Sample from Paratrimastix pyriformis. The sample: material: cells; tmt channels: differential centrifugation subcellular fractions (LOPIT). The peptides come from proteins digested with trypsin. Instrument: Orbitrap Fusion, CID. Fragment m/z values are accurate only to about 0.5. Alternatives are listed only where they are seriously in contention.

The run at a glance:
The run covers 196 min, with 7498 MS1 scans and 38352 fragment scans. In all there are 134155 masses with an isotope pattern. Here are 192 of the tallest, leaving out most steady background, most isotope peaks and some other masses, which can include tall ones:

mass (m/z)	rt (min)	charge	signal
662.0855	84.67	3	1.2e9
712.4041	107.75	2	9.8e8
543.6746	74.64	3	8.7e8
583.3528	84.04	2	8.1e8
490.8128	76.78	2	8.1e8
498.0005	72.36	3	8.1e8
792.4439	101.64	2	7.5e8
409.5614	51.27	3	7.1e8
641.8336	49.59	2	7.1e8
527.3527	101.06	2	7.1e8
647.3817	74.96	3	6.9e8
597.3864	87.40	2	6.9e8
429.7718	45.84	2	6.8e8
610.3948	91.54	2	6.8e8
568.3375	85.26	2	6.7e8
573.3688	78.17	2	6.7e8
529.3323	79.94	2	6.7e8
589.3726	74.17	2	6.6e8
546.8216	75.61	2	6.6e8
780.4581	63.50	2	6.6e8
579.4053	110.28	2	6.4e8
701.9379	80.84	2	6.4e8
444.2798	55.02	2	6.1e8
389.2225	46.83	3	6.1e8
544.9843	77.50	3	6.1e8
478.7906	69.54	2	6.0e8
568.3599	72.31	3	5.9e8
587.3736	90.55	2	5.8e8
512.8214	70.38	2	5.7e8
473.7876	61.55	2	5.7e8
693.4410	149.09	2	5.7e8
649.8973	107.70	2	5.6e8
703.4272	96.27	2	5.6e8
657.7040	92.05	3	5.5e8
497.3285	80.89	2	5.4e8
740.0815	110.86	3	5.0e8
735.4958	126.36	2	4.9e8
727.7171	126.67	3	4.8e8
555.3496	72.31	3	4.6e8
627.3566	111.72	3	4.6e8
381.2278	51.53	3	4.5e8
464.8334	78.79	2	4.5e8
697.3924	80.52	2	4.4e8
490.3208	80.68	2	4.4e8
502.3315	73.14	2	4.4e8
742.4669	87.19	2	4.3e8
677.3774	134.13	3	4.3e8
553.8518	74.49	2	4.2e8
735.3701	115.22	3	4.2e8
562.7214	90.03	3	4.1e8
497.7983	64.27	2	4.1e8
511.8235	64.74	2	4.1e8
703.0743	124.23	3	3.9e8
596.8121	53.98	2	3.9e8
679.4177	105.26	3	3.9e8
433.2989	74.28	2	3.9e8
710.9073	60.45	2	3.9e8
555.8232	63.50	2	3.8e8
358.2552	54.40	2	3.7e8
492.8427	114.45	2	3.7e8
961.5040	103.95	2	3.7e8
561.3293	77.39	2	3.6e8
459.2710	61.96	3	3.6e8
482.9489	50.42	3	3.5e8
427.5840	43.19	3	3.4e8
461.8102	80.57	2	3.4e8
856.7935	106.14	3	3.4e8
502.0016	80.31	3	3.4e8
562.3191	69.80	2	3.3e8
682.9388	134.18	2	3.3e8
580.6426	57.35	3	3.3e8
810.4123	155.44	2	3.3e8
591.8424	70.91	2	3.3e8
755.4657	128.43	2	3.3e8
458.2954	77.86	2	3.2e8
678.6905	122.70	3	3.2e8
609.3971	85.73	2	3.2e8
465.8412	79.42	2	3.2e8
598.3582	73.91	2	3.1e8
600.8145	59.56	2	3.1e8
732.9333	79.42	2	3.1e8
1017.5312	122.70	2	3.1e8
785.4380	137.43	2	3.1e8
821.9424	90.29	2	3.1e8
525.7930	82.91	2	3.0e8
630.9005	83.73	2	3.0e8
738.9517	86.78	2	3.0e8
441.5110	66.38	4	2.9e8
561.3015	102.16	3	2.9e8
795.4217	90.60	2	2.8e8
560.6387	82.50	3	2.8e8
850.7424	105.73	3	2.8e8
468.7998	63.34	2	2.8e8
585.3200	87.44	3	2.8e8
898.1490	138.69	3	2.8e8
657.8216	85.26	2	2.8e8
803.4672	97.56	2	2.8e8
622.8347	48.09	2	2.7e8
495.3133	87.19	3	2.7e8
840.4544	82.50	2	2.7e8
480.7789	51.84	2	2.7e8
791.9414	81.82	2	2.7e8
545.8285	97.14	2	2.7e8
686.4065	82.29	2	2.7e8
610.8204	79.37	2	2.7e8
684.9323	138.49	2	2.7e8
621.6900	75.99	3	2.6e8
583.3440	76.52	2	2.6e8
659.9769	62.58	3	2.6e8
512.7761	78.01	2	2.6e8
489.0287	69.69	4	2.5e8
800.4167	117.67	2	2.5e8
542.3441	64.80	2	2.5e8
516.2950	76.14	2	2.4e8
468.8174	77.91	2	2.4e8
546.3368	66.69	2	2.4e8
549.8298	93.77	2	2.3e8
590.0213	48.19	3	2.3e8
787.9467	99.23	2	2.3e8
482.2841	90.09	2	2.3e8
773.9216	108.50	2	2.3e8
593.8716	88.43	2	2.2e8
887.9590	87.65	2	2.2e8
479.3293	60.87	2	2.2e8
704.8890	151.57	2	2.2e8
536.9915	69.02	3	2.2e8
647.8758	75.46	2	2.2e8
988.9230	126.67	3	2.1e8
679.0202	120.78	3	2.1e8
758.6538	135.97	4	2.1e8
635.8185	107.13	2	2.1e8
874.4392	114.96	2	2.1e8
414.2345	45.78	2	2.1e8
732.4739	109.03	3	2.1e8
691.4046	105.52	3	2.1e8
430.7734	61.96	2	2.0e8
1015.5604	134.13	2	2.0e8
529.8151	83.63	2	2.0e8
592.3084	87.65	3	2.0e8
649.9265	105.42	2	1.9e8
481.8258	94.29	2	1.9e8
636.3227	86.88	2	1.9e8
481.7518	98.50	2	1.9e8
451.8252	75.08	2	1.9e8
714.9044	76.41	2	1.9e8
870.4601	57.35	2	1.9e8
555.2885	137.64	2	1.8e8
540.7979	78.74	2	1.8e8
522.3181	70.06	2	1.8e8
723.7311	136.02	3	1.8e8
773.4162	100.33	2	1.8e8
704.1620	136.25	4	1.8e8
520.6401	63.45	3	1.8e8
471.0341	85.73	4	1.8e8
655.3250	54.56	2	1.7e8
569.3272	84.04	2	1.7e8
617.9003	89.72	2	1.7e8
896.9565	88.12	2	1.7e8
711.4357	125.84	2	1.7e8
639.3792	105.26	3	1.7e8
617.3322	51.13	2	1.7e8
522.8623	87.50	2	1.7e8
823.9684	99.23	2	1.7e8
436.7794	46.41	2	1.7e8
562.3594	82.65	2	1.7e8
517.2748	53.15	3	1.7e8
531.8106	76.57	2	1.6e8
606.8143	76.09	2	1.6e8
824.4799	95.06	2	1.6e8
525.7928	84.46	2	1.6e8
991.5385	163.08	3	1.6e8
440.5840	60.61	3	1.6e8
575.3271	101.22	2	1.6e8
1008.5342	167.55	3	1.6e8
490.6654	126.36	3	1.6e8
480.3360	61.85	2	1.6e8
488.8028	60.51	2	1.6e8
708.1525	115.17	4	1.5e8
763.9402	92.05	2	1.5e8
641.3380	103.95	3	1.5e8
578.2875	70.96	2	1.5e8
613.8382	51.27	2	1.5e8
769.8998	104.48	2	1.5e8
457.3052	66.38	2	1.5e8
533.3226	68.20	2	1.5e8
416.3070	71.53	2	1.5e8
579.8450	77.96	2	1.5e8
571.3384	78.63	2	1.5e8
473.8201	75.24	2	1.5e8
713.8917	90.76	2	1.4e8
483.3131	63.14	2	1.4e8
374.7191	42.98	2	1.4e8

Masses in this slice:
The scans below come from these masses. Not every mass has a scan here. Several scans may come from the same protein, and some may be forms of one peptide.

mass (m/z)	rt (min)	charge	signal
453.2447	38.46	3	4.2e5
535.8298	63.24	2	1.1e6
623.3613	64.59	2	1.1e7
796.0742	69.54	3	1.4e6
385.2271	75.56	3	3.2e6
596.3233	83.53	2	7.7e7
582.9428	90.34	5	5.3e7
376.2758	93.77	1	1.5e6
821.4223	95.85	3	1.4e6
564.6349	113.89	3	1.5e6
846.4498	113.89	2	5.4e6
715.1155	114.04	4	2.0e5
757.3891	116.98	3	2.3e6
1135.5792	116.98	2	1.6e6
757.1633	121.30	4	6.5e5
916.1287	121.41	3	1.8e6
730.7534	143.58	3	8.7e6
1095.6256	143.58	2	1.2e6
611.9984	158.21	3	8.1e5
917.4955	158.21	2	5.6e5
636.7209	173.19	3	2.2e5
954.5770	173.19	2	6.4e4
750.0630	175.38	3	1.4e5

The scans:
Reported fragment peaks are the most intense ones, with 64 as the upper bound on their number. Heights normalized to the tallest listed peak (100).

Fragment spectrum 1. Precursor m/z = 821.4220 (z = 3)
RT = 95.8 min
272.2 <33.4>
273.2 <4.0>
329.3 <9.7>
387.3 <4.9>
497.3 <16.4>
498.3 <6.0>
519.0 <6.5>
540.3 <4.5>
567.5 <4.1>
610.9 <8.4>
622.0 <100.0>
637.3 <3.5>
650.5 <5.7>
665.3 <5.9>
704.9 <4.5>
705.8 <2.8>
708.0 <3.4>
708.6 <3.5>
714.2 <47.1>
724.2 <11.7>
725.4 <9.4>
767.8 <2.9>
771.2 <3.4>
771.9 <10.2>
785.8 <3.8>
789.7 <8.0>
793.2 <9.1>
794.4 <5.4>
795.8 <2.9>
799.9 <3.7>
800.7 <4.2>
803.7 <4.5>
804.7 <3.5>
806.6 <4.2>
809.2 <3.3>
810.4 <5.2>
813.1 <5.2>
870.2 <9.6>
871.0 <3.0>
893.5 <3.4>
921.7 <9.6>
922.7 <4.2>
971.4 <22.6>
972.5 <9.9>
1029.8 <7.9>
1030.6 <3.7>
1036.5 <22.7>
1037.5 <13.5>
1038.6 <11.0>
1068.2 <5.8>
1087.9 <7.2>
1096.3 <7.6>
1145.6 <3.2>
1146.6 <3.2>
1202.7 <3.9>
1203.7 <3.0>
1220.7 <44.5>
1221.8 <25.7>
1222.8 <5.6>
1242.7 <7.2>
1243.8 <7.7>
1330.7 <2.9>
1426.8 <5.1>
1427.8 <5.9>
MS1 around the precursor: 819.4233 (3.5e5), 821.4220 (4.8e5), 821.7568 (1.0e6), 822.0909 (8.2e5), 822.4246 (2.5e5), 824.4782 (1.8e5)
Call: [TMT6plex]-VPAPAQQDPSPPPGGLSSYDPR
Match probability: 99%
Protein: Sphingolipid transporter (PAPYR_5723, A0ABQ8UJC6)
Interpreted peaks:
* 272.2 = y2
* 329.3 = b1
* 387.3 = y3
* 497.3 = b3
* 498.3 = b3 13C
* 610.9 = b10 2+
* 622.0 = y12 2+
* 637.3 = y5
* 708.0 = b12 2+
* 714.2 = y14 2+
* 724.2 = y6
* 870.2 = b16 2+
* 921.7 = b7
* 922.7 = b7 13C
* 1036.5 = b8
* 1037.5 = b8 13C
* 1096.3 = b20 2+
* 1145.6 = y11
* 1202.7 = b10-H2O
* 1220.7 = b10
* 1221.8 = b10 13C
* 1242.7 = y12
* 1426.8 = y14

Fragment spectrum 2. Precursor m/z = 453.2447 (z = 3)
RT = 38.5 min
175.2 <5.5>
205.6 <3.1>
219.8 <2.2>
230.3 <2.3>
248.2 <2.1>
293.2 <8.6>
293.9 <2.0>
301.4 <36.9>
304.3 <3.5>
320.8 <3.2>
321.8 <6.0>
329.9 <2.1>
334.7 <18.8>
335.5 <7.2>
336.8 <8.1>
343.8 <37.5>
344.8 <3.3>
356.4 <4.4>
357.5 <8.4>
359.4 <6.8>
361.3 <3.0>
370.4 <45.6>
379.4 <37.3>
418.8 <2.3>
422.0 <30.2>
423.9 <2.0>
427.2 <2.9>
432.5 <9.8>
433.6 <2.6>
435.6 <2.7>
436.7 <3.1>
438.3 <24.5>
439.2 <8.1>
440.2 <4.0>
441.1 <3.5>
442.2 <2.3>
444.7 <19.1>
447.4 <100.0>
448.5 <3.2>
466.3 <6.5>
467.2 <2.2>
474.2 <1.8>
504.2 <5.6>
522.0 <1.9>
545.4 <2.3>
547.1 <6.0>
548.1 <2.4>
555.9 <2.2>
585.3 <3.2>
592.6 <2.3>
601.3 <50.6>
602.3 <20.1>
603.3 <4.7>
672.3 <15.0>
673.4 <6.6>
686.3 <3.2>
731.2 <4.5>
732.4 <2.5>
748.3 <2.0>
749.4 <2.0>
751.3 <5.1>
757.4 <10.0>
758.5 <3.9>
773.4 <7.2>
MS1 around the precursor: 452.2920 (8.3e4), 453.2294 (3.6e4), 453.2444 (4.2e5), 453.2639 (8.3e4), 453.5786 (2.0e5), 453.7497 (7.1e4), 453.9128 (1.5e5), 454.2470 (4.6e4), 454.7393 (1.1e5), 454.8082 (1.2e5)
Call: [TMT6plex]-AHFTAPSNQR
Match probability: 99%
Protein: 60S ribosomal protein L26 (PAPYR_5288, A0ABQ8UN77)
Interpreted peaks:
* 175.2 = y1
* 293.2 = b3 2+
* 301.4 = y5 2+
* 334.7 = b4-H2O 2+
* 336.8 = y6 2+
* 343.8 = b4 2+
* 370.4 = b5-H2O 2+
* 379.4 = b5 2+
* 438.3 = b2
* 439.2 = b2 13C
* 447.4 = p-H2O 3+
* 504.2 = y4
* 585.3 = b3
* 601.3 = y5
* 602.3 = y5 13C
* 672.3 = y6
* 673.4 = y6 13C
* 686.3 = b4
* 757.4 = b5
* 758.5 = b5 13C
* 773.4 = y7

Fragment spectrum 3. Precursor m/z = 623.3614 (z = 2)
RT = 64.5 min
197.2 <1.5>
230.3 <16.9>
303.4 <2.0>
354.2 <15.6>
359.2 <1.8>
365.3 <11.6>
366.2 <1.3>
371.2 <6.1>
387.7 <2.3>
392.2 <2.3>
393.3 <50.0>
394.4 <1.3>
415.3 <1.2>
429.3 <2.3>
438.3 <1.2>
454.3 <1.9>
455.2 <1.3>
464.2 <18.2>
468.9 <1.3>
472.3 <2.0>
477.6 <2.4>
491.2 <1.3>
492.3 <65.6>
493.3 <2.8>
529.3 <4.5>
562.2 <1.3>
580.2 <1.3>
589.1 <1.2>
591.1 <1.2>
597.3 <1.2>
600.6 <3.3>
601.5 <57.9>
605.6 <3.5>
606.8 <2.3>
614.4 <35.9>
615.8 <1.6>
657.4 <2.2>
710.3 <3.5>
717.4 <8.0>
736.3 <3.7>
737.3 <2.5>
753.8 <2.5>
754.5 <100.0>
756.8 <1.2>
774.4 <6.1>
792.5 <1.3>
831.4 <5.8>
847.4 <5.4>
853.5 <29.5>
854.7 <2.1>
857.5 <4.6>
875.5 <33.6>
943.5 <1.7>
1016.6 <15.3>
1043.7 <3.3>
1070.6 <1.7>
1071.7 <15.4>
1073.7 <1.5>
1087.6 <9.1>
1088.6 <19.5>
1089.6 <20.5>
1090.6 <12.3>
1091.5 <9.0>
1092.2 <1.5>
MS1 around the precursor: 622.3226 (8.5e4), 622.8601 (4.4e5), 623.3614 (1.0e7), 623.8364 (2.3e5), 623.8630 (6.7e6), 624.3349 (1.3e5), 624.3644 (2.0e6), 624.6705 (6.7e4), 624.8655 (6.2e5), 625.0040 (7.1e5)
Call: [TMT6plex]-YVPQGTPVR
Match probability: 99%
Protein: Cofilin (PAPYR_2165, A0ABQ8UTA7)
Interpreted peaks:
* 354.2 = y3-NH3
* 365.3 = a1
* 371.2 = y3
* 393.3 = b1
* 394.4 = b1 13C
* 464.2 = a2
* 472.3 = y4
* 492.3 = b2
* 493.3 = b2 13C
* 529.3 = y5
* 614.4 = p-H2O 2+
* 657.4 = y6
* 717.4 = b4
* 736.3 = y7-H2O
* 754.5 = y7
* 774.4 = b5
* 847.4 = a6
* 853.5 = y8
* 854.7 = y8 13C
* 857.5 = b6-H2O
* 875.5 = b6
* 1043.7 = a8
* 1071.7 = b8

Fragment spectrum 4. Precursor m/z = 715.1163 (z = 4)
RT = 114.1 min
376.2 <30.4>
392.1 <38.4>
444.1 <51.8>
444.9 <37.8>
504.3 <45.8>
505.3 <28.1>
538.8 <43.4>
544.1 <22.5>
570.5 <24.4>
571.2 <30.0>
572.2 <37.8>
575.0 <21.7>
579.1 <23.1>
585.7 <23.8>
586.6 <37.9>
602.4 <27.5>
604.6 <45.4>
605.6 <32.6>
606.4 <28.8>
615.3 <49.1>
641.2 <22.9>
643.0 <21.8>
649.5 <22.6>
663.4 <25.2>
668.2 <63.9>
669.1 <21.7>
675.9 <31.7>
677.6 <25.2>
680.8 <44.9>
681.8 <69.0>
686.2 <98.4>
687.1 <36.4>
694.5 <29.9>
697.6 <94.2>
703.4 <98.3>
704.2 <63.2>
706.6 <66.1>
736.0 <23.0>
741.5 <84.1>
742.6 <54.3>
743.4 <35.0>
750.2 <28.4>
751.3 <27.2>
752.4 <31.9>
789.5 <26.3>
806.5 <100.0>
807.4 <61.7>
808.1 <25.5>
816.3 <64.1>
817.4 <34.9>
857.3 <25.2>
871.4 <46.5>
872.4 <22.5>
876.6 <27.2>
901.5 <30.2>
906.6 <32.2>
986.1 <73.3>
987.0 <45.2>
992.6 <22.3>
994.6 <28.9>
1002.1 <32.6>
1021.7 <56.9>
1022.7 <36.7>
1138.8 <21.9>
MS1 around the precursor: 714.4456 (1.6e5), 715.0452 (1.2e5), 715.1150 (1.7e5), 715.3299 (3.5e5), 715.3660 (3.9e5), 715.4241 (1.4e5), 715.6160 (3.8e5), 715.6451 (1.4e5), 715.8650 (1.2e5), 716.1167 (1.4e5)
Call: [TMT6plex]-DNIMINDTVLQC[Carbamidomethyl]AHDFHVQ[Deamidated]K[TMT6plex]
Match probability: 70%
Other possibilities: [TMT6plex]-DNIMIN[Deamidated]DTVLQC[Carbamidomethyl]AHDFHVQK[TMT6plex] (15%); something else (15%)
Localization is not certain.
Protein: GDP-L-fucose synthase (PAPYR_10347, A0ABQ8U7X3)
Interpreted peaks (top candidate):
* 376.2 = y1
* 572.2 = b3
* 604.6 = y3
* 703.4 = b4
* 741.5 = y4
* 750.2 = y10 2+
* 816.3 = b5
* 817.4 = b5 13C
* 1021.7 = y15 2+

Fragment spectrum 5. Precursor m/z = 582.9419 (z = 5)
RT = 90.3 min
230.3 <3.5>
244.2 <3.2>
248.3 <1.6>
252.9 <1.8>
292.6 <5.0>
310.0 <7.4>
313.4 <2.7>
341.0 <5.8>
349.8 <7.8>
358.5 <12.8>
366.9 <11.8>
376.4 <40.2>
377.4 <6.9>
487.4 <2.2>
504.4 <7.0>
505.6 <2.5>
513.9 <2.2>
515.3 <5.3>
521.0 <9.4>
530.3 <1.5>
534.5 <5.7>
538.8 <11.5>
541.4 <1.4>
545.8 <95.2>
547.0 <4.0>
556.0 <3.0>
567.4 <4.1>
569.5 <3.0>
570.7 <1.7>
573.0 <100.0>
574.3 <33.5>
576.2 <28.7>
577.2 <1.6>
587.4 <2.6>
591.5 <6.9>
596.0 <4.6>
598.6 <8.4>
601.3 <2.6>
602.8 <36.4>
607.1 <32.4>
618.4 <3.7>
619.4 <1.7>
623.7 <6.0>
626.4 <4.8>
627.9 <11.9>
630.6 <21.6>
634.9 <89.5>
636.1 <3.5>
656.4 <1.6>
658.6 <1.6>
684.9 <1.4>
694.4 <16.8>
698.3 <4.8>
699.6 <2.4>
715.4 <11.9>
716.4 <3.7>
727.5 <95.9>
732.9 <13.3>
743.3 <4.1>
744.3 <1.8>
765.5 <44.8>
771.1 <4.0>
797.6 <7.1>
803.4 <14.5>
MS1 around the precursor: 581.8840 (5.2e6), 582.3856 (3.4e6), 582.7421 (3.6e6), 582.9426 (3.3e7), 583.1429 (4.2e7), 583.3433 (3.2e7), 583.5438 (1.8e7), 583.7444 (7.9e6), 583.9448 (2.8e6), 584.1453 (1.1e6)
Call: none found

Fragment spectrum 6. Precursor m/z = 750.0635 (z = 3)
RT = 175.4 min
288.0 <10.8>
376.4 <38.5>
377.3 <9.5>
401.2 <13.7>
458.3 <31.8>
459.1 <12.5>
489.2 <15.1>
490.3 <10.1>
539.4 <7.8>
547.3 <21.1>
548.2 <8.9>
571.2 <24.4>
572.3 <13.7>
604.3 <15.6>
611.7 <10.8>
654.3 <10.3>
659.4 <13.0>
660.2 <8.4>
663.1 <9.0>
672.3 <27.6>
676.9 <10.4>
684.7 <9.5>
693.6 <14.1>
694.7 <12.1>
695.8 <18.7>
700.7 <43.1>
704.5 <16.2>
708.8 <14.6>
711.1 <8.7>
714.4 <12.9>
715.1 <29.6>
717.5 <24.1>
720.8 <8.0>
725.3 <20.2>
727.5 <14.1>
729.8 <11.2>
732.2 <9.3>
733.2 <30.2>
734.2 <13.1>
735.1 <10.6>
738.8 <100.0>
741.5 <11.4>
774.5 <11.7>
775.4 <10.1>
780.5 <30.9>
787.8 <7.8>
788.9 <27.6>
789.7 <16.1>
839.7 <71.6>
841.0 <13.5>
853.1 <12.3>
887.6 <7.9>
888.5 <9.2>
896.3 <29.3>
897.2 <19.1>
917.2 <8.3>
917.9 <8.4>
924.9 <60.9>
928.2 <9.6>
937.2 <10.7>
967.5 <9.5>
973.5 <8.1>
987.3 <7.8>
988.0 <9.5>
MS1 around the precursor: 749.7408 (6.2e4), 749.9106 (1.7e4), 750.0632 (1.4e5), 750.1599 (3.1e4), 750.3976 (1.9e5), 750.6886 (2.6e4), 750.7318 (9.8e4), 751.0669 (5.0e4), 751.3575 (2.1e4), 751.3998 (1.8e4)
Call: [Acetyl]-MNLGITADPAALAAYEDLK[TMT6plex]
Match probability: 99%
Protein: Cofilin (PAPYR_2165, A0ABQ8UTA7)
Interpreted peaks:
* 288.0 = b2
* 376.4 = y1
* 377.3 = y1 13C
* 401.2 = b3
* 458.3 = b4
* 459.1 = b4 13C
* 489.2 = y2
* 571.2 = b5
* 604.3 = y3
* 654.3 = b6-H2O
* 672.3 = b6
* 676.9 = b14 2+
* 695.8 = y11 2+
* 725.3 = b7-H2O
* 733.2 = y4
* 734.2 = y4 13C
* 788.9 = y13 2+
* 839.7 = y14 2+
* 896.3 = y5 or y15 2+
* 924.9 = y16 2+
* 967.5 = y6

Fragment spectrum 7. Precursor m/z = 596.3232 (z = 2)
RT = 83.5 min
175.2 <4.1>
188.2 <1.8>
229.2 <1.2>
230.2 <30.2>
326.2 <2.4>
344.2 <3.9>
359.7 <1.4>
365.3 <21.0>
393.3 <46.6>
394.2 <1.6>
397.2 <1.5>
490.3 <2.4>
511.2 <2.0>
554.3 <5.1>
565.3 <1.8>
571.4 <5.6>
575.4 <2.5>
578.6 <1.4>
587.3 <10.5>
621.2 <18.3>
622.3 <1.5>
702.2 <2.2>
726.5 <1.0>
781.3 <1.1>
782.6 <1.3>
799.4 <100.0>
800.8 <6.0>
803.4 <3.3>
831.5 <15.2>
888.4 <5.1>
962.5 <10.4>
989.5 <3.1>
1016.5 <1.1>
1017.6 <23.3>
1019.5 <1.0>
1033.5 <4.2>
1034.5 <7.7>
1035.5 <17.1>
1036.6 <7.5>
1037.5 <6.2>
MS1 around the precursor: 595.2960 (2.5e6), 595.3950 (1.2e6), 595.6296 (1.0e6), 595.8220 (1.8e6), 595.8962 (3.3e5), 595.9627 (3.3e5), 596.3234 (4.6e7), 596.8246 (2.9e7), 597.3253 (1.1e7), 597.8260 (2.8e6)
Call: [TMT6plex]-YPMPLGER
Match probability: 99%
Protein: Cofilin (PAPYR_2165, A0ABQ8UTA7)
Interpreted peaks:
* 175.2 = y1
* 344.2 = y3-NH3
* 365.3 = a1
* 393.3 = b1
* 394.2 = b1 13C
* 490.3 = b2
* 554.3 = y5-NH3
* 571.4 = y5
* 587.3 = p-H2O 2+
* 621.2 = b3
* 622.3 = b3 13C
* 702.2 = y6
* 799.4 = y7
* 803.4 = a5
* 831.5 = b5
* 888.4 = b6
* 989.5 = a7
* 1017.6 = b7

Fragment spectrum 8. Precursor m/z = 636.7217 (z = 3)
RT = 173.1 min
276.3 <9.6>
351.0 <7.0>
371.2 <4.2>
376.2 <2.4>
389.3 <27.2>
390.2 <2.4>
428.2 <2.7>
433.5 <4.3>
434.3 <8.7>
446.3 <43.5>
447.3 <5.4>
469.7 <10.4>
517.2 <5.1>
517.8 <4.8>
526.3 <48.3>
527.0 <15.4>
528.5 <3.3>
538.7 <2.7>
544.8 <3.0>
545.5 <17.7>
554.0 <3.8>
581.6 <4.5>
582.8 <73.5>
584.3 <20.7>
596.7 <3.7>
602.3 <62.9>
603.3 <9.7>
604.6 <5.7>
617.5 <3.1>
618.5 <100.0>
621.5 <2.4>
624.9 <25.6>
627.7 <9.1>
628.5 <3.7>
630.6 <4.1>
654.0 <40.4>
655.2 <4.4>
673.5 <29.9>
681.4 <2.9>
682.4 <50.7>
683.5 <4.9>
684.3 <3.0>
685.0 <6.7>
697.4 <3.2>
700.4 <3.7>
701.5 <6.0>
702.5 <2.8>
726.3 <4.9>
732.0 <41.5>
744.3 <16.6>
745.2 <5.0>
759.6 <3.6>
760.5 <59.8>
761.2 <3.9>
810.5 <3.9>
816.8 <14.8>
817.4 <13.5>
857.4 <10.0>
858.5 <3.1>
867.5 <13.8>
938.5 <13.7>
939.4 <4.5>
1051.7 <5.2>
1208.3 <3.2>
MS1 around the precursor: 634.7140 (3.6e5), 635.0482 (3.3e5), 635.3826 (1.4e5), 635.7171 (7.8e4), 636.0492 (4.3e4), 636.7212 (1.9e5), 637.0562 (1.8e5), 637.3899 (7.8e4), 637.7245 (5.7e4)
Call: [TMT6plex]-LGPEALGAILAAGVGLTR
Match probability: 99%
Protein: Uncharacterized protein (PAPYR_2931, A0ABQ8UPF3)
Interpreted peaks:
* 276.3 = y2
* 371.2 = y3-H2O
* 389.3 = y3
* 390.2 = y3 13C
* 428.2 = y4-H2O
* 434.3 = b7 2+
* 446.3 = y4
* 447.3 = y4 13C
* 526.3 = b9 2+
* 545.5 = y5
* 582.8 = b10 2+
* 584.3 = y6-H2O
* 602.3 = y6
* 603.3 = y6 13C
* 618.5 = b11 2+
* 654.0 = b12 2+
* 673.5 = y7
* 682.4 = b13 2+
* 697.4 = b5
* 732.0 = b14 2+
* 744.3 = y8
* 745.2 = y8 13C
* 760.5 = b15 2+
* 810.5 = b6
* 816.8 = b16 2+
* 857.4 = y9
* 867.5 = b7 or b17 2+
* 938.5 = b8
* 939.4 = b8 13C
* 1051.7 = b9

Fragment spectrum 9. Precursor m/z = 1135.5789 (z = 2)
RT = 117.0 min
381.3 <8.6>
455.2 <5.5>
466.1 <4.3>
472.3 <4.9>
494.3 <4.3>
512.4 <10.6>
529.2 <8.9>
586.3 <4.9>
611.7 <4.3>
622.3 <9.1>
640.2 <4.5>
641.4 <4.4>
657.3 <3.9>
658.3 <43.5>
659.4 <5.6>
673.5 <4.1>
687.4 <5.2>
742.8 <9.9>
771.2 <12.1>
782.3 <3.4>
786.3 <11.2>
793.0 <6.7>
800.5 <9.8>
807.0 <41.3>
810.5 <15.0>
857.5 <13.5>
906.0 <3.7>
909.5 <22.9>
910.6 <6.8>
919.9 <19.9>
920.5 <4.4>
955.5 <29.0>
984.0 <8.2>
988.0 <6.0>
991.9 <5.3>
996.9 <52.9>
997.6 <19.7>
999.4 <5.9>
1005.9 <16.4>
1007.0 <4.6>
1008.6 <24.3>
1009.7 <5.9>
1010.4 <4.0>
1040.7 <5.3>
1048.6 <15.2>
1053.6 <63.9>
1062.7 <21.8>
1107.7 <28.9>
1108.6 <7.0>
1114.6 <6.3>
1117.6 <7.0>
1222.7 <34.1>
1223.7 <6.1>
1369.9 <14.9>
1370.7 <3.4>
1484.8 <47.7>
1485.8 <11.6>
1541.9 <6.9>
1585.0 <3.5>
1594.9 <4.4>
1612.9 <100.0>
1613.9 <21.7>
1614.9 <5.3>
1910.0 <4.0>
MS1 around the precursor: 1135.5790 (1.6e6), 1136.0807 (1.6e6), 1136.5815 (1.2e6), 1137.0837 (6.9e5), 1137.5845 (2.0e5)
Call: [TMT6plex]-IENSHVVVDFDGAPEATIQ
Match probability: 99%
Protein: Cofilin (PAPYR_2165, A0ABQ8UTA7)
Interpreted peaks:
* 472.3 = b2
* 586.3 = b3
* 640.2 = y6-H2O
* 658.3 = y6
* 659.4 = y6 13C
* 673.5 = b4
* 742.8 = b11 2+
* 782.3 = a5
* 786.3 = y8
* 807.0 = b13 2+
* 810.5 = b5
* 909.5 = b6
* 910.6 = b6 13C
* 919.9 = b15 2+
* 955.5 = b16 2+ or y18-H2O 2+
* 1005.9 = b17 2+
* 1008.6 = b7
* 1009.7 = b7 13C
* 1048.6 = y10
* 1053.6 = b18-H2O 2+
* 1062.7 = b18 2+
* 1107.7 = b8
* 1108.6 = b8 13C
* 1222.7 = b9
* 1223.7 = b9 13C
* 1369.9 = b10
* 1484.8 = b11
* 1485.8 = b11 13C
* 1541.9 = b12
* 1594.9 = b13-H2O
* 1612.9 = b13
* 1613.9 = b13 13C
* 1910.0 = b16

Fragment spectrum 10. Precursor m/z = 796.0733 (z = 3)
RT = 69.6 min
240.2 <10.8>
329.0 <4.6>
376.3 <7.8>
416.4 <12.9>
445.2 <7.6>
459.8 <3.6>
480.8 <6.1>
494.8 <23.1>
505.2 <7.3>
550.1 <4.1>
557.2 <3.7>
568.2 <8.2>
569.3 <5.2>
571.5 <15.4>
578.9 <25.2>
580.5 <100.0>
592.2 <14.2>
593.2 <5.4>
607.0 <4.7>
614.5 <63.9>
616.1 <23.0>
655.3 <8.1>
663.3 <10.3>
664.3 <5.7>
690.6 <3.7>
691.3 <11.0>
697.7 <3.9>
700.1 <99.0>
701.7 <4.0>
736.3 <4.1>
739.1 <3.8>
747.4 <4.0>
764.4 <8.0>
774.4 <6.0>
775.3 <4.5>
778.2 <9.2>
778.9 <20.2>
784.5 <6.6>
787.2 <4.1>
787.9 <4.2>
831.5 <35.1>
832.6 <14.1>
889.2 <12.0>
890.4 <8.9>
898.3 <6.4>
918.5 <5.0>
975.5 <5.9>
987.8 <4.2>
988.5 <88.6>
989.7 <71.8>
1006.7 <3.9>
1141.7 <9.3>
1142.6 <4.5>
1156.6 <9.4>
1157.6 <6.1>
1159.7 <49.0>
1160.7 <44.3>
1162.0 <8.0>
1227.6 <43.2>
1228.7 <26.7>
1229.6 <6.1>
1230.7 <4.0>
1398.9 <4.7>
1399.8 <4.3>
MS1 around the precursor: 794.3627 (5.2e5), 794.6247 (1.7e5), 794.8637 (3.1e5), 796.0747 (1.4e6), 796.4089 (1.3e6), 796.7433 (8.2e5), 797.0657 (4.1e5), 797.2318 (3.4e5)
Call: [TMT6plex]-QAQGC[Carbamidomethyl]DVPAAPSGSPAASEK[TMT6plex]
Match probability: 99%
Protein: Ubiquitin-activating enzyme E1 1 (PAPYR_7230, A0ABQ8UG07)
Interpreted peaks:
* 376.3 = y1
* 416.4 = y6 2+
* 459.8 = y7 2+
* 494.8 = b7 2+
* 505.2 = y2
* 571.5 = y10-H2O 2+
* 578.9 = b9 2+
* 580.5 = y10 2+
* 592.2 = y3
* 593.2 = y3 13C
* 607.0 = y11-H2O 2+
* 614.5 = b10 2+
* 616.1 = y11 2+
* 663.3 = y4 or b11 2+
* 691.3 = y13-NH3 2+ or y13-H2O 2+
* 700.1 = y13 2+
* 774.4 = b5
* 778.2 = b14 2+
* 831.5 = y6
* 832.6 = y6 13C
* 889.2 = b17-H2O 2+
* 918.5 = y7
* 975.5 = y8
* 988.5 = b7
* 1141.7 = y10-H2O
* 1156.6 = b9
* 1157.6 = b9 13C
* 1159.7 = y10
* 1160.7 = y10 13C
* 1227.6 = b10
* 1228.7 = b10 13C
* 1398.9 = y13
* 1399.8 = y13 13C

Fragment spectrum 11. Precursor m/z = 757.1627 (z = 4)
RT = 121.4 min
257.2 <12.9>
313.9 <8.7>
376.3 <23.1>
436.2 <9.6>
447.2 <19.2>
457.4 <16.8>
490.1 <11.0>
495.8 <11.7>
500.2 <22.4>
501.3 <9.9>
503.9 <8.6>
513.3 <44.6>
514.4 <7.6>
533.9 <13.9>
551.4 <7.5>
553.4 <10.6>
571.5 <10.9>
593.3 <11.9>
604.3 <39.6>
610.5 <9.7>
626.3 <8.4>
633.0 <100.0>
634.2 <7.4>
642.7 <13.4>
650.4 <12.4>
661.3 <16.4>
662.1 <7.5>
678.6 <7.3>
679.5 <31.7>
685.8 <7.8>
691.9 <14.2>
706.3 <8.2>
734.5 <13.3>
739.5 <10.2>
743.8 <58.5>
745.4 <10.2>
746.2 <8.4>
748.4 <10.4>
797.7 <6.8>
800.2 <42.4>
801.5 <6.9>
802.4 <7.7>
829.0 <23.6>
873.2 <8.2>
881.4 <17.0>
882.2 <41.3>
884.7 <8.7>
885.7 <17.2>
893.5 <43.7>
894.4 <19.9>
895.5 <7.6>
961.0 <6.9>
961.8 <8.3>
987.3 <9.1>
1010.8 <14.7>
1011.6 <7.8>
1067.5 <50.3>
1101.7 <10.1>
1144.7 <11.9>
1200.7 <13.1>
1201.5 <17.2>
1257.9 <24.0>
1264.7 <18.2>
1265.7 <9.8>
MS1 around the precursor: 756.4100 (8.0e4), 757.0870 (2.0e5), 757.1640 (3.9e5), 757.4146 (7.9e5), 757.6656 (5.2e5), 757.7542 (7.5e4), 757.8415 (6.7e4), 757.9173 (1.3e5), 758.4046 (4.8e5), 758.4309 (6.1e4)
Call: [TMT6plex]-NIFGPNDNYYIEGGHVIPGLIHK[TMT6plex]
Match probability: 99%
Protein: GDP-L-fucose synthase (PAPYR_10347, A0ABQ8U7X3)
Interpreted peaks:
* 257.2 = y2 2+
* 313.9 = y3 2+
* 376.3 = y1
* 457.4 = b2
* 503.9 = y7 2+
* 513.3 = y2
* 514.4 = y2 13C
* 533.9 = y13 3+
* 551.4 = b8 2+
* 553.4 = y8 2+
* 604.3 = b3
* 626.3 = y3
* 633.0 = b9 2+
* 642.7 = y15 3+
* 650.4 = y10 2+
* 661.3 = b4
* 739.5 = y4
* 743.8 = y12 2+
* 800.2 = y13 2+
* 881.4 = y14 2+
* 893.5 = y6
* 894.4 = y6 13C
* 961.0 = b15 2+
* 987.3 = b7
* 1010.8 = b16 2+
* 1101.7 = b8
* 1200.7 = b20 2+
* 1264.7 = b9
* 1265.7 = b9 13C

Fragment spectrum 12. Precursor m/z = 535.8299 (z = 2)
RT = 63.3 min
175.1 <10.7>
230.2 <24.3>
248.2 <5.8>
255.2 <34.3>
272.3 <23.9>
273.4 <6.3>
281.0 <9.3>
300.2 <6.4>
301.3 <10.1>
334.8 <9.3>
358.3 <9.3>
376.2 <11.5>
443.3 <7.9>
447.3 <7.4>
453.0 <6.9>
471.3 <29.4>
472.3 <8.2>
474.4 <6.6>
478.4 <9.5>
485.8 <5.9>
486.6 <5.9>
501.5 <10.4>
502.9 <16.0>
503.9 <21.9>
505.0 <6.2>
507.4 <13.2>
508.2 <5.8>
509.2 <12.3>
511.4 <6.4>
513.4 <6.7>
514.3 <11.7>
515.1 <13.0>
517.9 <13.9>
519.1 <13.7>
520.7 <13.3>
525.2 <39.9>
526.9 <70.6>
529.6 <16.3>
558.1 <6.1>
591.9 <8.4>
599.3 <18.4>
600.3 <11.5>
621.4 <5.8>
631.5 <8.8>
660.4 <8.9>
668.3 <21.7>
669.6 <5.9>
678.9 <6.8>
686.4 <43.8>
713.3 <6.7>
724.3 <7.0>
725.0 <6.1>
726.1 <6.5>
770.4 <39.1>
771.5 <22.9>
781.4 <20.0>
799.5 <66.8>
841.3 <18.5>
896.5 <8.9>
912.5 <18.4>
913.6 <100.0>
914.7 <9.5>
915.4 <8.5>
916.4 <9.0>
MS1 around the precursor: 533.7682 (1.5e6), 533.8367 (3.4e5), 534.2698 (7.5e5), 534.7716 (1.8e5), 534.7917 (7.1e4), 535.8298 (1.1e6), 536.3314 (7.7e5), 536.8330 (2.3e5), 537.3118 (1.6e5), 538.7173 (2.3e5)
Call: [TMT6plex]-QQLSLPR
Match probability: 80%
Other possibilities: something else (20%)
Protein: SWI/SNF-related matrix-associated actin-dependent regulator (PAPYR_855, A0ABQ8USZ5), if the peptide is right
Interpreted peaks:
* 175.1 = y1
* 255.2 = y2-NH3
* 272.3 = y2
* 358.3 = b1
* 526.9 = p-H2O 2+
* 599.3 = b3
* 668.3 = b4-H2O
* 686.4 = b4
* 713.3 = y6
* 781.4 = b5-H2O
* 799.5 = b5
* 896.5 = b6

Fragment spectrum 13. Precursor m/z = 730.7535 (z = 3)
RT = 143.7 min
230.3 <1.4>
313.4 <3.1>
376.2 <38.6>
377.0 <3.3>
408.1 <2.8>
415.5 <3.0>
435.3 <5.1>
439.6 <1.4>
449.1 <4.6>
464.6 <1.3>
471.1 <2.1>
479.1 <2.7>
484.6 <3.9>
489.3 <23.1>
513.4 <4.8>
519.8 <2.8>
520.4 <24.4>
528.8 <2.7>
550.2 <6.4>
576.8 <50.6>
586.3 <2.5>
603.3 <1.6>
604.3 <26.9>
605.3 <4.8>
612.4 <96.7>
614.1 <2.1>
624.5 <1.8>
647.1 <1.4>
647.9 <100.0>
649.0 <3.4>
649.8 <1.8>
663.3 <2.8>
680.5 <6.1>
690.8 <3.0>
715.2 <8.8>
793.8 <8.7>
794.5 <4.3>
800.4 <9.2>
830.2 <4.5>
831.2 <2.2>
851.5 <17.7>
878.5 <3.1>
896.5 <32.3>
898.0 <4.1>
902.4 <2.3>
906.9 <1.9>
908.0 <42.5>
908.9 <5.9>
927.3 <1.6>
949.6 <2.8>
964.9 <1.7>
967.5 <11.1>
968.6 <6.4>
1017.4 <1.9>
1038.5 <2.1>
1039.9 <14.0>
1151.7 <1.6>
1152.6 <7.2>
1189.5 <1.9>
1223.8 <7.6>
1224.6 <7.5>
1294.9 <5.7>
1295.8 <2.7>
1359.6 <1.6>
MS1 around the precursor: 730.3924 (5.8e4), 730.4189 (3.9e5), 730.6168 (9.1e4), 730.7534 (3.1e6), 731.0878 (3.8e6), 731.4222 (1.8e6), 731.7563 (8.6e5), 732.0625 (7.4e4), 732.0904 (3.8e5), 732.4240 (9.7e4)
Compared with scan 6, the neutral mass is about 57.93 Da lighter. The peaks in common include scan 6's y1, y2, y3 and y6. Moved by the same mass: scan 6's b5 to 513.4 (b3 here).
Call: [TMT6plex]-LGITADPAALAAYEDLK[TMT6plex]
Match probability: 99%
Protein: Cofilin (PAPYR_2165, A0ABQ8UTA7)
Interpreted peaks:
* 376.2 = y1
* 489.3 = y2
* 513.4 = b3
* 519.8 = y7 2+
* 520.4 = b9 2+
* 604.3 = y3
* 605.3 = y3 13C
* 715.2 = y4-H2O
* 793.8 = b14 2+
* 800.4 = b6
* 851.5 = b15 2+
* 878.5 = y5-H2O
* 896.5 = y5
* 908.0 = b16 2+
* 949.6 = y6-H2O
* 967.5 = y6
* 1038.5 = y7
* 1151.7 = y8
* 1152.6 = b10
* 1223.8 = b11
* 1294.9 = b12
* 1295.8 = b12 13C

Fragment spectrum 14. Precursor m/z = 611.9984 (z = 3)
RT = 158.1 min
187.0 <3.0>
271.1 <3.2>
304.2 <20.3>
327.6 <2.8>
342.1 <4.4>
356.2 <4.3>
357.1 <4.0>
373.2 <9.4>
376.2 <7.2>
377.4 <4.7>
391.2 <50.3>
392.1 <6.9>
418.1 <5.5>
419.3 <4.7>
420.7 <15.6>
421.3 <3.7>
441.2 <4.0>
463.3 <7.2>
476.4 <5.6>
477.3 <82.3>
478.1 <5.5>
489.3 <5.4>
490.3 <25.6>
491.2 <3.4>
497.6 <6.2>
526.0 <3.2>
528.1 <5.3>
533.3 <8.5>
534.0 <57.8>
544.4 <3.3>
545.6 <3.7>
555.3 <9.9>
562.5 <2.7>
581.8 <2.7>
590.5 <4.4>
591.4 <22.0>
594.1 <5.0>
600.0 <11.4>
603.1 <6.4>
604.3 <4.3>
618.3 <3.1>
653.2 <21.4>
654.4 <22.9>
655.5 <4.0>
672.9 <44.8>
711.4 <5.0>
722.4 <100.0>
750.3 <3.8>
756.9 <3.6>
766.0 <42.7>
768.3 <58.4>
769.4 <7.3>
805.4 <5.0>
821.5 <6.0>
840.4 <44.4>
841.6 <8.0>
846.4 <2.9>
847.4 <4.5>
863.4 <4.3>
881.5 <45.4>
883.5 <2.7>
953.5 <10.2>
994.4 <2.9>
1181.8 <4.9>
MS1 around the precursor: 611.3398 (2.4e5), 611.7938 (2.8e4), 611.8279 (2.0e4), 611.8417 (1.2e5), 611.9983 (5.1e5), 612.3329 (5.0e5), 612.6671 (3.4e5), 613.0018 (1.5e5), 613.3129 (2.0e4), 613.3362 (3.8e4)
Call: [TMT6plex]-DPLVGEILDYVSER
Match probability: 99%
Protein: Ubiquitin-activating enzyme E1 1 (PAPYR_7230, A0ABQ8UG07)
Interpreted peaks:
* 304.2 = y2
* 373.2 = y3-H2O
* 391.2 = y3
* 392.1 = y3 13C
* 420.7 = b6 2+
* 441.2 = y7 2+
* 477.3 = b7 2+
* 490.3 = y4
* 491.2 = y4 13C
* 534.0 = b8 2+
* 555.3 = b3
* 562.5 = y9 2+
* 591.4 = b9 2+
* 653.2 = y5
* 654.4 = b4
* 655.5 = b4 13C
* 672.9 = b10 2+
* 711.4 = b5
* 722.4 = b11 2+
* 750.3 = y6-H2O
* 756.9 = b12-H2O 2+
* 766.0 = b12 2+
* 768.3 = y6
* 769.4 = y6 13C
* 821.5 = b13-H2O 2+
* 840.4 = b6
* 863.4 = y7-H2O
* 881.5 = y7
* 953.5 = b7
* 994.4 = y8
* 1181.8 = b9

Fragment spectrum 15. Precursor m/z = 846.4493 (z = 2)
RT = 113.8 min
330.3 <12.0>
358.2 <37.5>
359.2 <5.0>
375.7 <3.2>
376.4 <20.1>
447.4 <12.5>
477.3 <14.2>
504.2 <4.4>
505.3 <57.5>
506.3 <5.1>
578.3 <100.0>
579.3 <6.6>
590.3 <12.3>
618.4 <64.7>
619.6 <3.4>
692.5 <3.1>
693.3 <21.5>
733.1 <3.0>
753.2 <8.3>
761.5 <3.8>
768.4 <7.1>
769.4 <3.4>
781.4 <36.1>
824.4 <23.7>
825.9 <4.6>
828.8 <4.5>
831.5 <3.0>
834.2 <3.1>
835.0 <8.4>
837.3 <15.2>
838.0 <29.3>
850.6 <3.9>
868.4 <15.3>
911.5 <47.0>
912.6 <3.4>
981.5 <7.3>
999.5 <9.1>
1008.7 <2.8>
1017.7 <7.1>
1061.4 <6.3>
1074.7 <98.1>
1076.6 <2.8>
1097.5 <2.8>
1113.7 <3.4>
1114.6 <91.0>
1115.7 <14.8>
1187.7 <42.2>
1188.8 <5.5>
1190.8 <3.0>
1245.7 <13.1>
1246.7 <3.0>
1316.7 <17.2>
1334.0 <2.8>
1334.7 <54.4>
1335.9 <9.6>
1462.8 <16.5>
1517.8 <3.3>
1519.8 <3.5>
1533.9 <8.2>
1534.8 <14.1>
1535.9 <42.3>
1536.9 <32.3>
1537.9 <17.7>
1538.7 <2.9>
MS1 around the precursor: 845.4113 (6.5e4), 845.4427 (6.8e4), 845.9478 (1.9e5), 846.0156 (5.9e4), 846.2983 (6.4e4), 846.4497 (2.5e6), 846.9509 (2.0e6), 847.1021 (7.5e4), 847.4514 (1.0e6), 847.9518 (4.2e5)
Call: [TMT6plex]-QFIYSMDMAK[TMT6plex]
Match probability: 99%
Protein: GDP-L-fucose synthase (PAPYR_10347, A0ABQ8U7X3)
Interpreted peaks:
* 330.3 = a1
* 358.2 = b1
* 376.4 = y1
* 447.4 = y2
* 477.3 = a2
* 505.3 = b2
* 506.3 = b2 13C
* 578.3 = y3
* 579.3 = y3 13C
* 590.3 = a3
* 618.4 = b3
* 693.3 = y4
* 781.4 = b4
* 824.4 = y5
* 837.3 = p-H2O 2+
* 850.6 = b5-H2O
* 868.4 = b5
* 911.5 = y6
* 912.6 = y6 13C
* 981.5 = b6-H2O
* 999.5 = b6
* 1074.7 = y7
* 1097.5 = b7-NH3
* 1114.6 = b7
* 1115.7 = b7 13C
* 1187.7 = y8
* 1188.8 = y8 13C
* 1245.7 = b8
* 1246.7 = b8 13C
* 1316.7 = b9 or y9-H2O
* 1334.7 = y9
* 1335.9 = y9 13C

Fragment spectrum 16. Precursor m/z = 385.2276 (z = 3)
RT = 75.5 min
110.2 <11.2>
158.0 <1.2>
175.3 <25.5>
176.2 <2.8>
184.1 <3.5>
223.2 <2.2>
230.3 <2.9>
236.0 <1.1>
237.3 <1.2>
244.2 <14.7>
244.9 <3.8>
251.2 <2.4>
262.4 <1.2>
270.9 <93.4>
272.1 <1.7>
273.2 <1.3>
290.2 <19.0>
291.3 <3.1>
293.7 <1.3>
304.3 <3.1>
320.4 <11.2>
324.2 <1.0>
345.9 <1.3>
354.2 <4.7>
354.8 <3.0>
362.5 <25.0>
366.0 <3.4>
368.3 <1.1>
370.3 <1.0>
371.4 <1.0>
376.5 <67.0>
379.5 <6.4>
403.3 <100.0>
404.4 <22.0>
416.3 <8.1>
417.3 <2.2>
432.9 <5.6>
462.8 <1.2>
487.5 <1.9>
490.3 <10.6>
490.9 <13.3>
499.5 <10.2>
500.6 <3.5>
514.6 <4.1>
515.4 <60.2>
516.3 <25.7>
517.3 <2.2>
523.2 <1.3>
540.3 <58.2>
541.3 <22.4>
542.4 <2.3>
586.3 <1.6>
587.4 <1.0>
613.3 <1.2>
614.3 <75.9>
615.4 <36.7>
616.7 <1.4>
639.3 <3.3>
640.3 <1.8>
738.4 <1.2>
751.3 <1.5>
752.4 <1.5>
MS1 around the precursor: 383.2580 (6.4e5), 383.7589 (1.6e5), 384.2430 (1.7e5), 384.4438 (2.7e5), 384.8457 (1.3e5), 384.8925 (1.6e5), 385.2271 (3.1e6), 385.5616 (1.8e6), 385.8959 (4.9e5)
Call: [TMT6plex]-WVVHIDR
Match probability: 99%
Protein: 60S ribosomal protein L26 (PAPYR_5288, A0ABQ8UN77)
Interpreted peaks:
* 110.2 = immonium H
* 175.3 = y1
* 270.9 = y4 2+
* 290.2 = y2
* 320.4 = y5 2+
* 376.5 = b4 2+
* 403.3 = y3
* 404.4 = y3 13C
* 416.3 = b1
* 417.3 = b1 13C
* 432.9 = b5 2+
* 490.3 = b6 2+
* 515.4 = b2
* 516.3 = b2 13C
* 540.3 = y4
* 541.3 = y4 13C
* 614.3 = b3
* 615.4 = b3 13C
* 639.3 = y5

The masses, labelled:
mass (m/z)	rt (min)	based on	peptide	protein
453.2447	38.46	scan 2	[TMT6plex]-AHFTAPSNQR	60S ribosomal protein L26 (A0ABQ8UN77)
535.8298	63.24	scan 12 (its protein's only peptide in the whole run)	[TMT6plex]-QQLSLPR (uncertain)	SWI/SNF-related matrix-associated actin-dependent regulator (A0ABQ8USZ5), if the peptide is right (rests on one peptide)
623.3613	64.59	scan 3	[TMT6plex]-YVPQGTPVR	Cofilin (A0ABQ8UTA7)
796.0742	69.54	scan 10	[TMT6plex]-QAQGC[Carbamidomethyl]DVPAAPSGSPAASEK[TMT6plex]	Ubiquitin-activating enzyme E1 1 (A0ABQ8UG07)
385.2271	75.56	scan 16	[TMT6plex]-WVVHIDR	60S ribosomal protein L26 (A0ABQ8UN77)
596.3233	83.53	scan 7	[TMT6plex]-YPMPLGER	Cofilin (A0ABQ8UTA7)
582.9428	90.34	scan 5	not assigned	-
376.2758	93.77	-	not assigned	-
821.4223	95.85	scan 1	[TMT6plex]-VPAPAQQDPSPPPGGLSSYDPR	Sphingolipid transporter (A0ABQ8UJC6)
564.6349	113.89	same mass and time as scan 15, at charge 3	[TMT6plex]-QFIYSMDMAK[TMT6plex]	GDP-L-fucose synthase (A0ABQ8U7X3)
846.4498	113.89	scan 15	[TMT6plex]-QFIYSMDMAK[TMT6plex]	GDP-L-fucose synthase (A0ABQ8U7X3)
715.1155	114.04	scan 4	[TMT6plex]-DNIMINDTVLQC[Carbamidomethyl]AHDFHVQ[Deamidated]K[TMT6plex] (site uncertain)	GDP-L-fucose synthase (A0ABQ8U7X3)
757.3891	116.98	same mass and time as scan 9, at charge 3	[TMT6plex]-IENSHVVVDFDGAPEATIQ	Cofilin (A0ABQ8UTA7)
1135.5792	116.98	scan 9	[TMT6plex]-IENSHVVVDFDGAPEATIQ	Cofilin (A0ABQ8UTA7)
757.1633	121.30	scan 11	[TMT6plex]-NIFGPNDNYYIEGGHVIPGLIHK[TMT6plex]	GDP-L-fucose synthase (A0ABQ8U7X3)
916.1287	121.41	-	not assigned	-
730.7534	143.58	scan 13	[TMT6plex]-LGITADPAALAAYEDLK[TMT6plex]	Cofilin (A0ABQ8UTA7)
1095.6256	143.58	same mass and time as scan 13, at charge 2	[TMT6plex]-LGITADPAALAAYEDLK[TMT6plex]	Cofilin (A0ABQ8UTA7)
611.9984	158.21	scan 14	[TMT6plex]-DPLVGEILDYVSER	Ubiquitin-activating enzyme E1 1 (A0ABQ8UG07)
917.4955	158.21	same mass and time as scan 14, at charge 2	[TMT6plex]-DPLVGEILDYVSER	Ubiquitin-activating enzyme E1 1 (A0ABQ8UG07)
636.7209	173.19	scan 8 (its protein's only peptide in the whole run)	[TMT6plex]-LGPEALGAILAAGVGLTR	Uncharacterized protein (A0ABQ8UPF3) (rests on one peptide)
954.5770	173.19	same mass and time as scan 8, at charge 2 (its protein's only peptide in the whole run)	[TMT6plex]-LGPEALGAILAAGVGLTR	Uncharacterized protein (A0ABQ8UPF3) (rests on one peptide)
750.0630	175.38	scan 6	[Acetyl]-MNLGITADPAALAAYEDLK[TMT6plex]	Cofilin (A0ABQ8UTA7)

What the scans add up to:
- Scans 2 and 16: 2 peptides of 60S ribosomal protein L26 (PAPYR_5288, A0ABQ8UN77). These scans cover residues 18-27 and 79-85 of its 147 residues.
- Scans 3, 6, 7, 9 and 13: 5 peptides of Cofilin (PAPYR_2165, A0ABQ8UTA7). These scans cover residues 2-20, 32-50, 68-75 and 86-94 of its 140 residues.
- Scans 4, 11 and 15: 3 peptides of GDP-L-fucose synthase (PAPYR_10347, A0ABQ8U7X3). These scans cover residues 93-112, 176-198 and 220-229 of its 325 residues.
- Scans 10 and 14: 2 peptides of Ubiquitin-activating enzyme E1 1 (PAPYR_7230, A0ABQ8UG07). These scans cover residues 732-751 and 945-958 of its 1047 residues.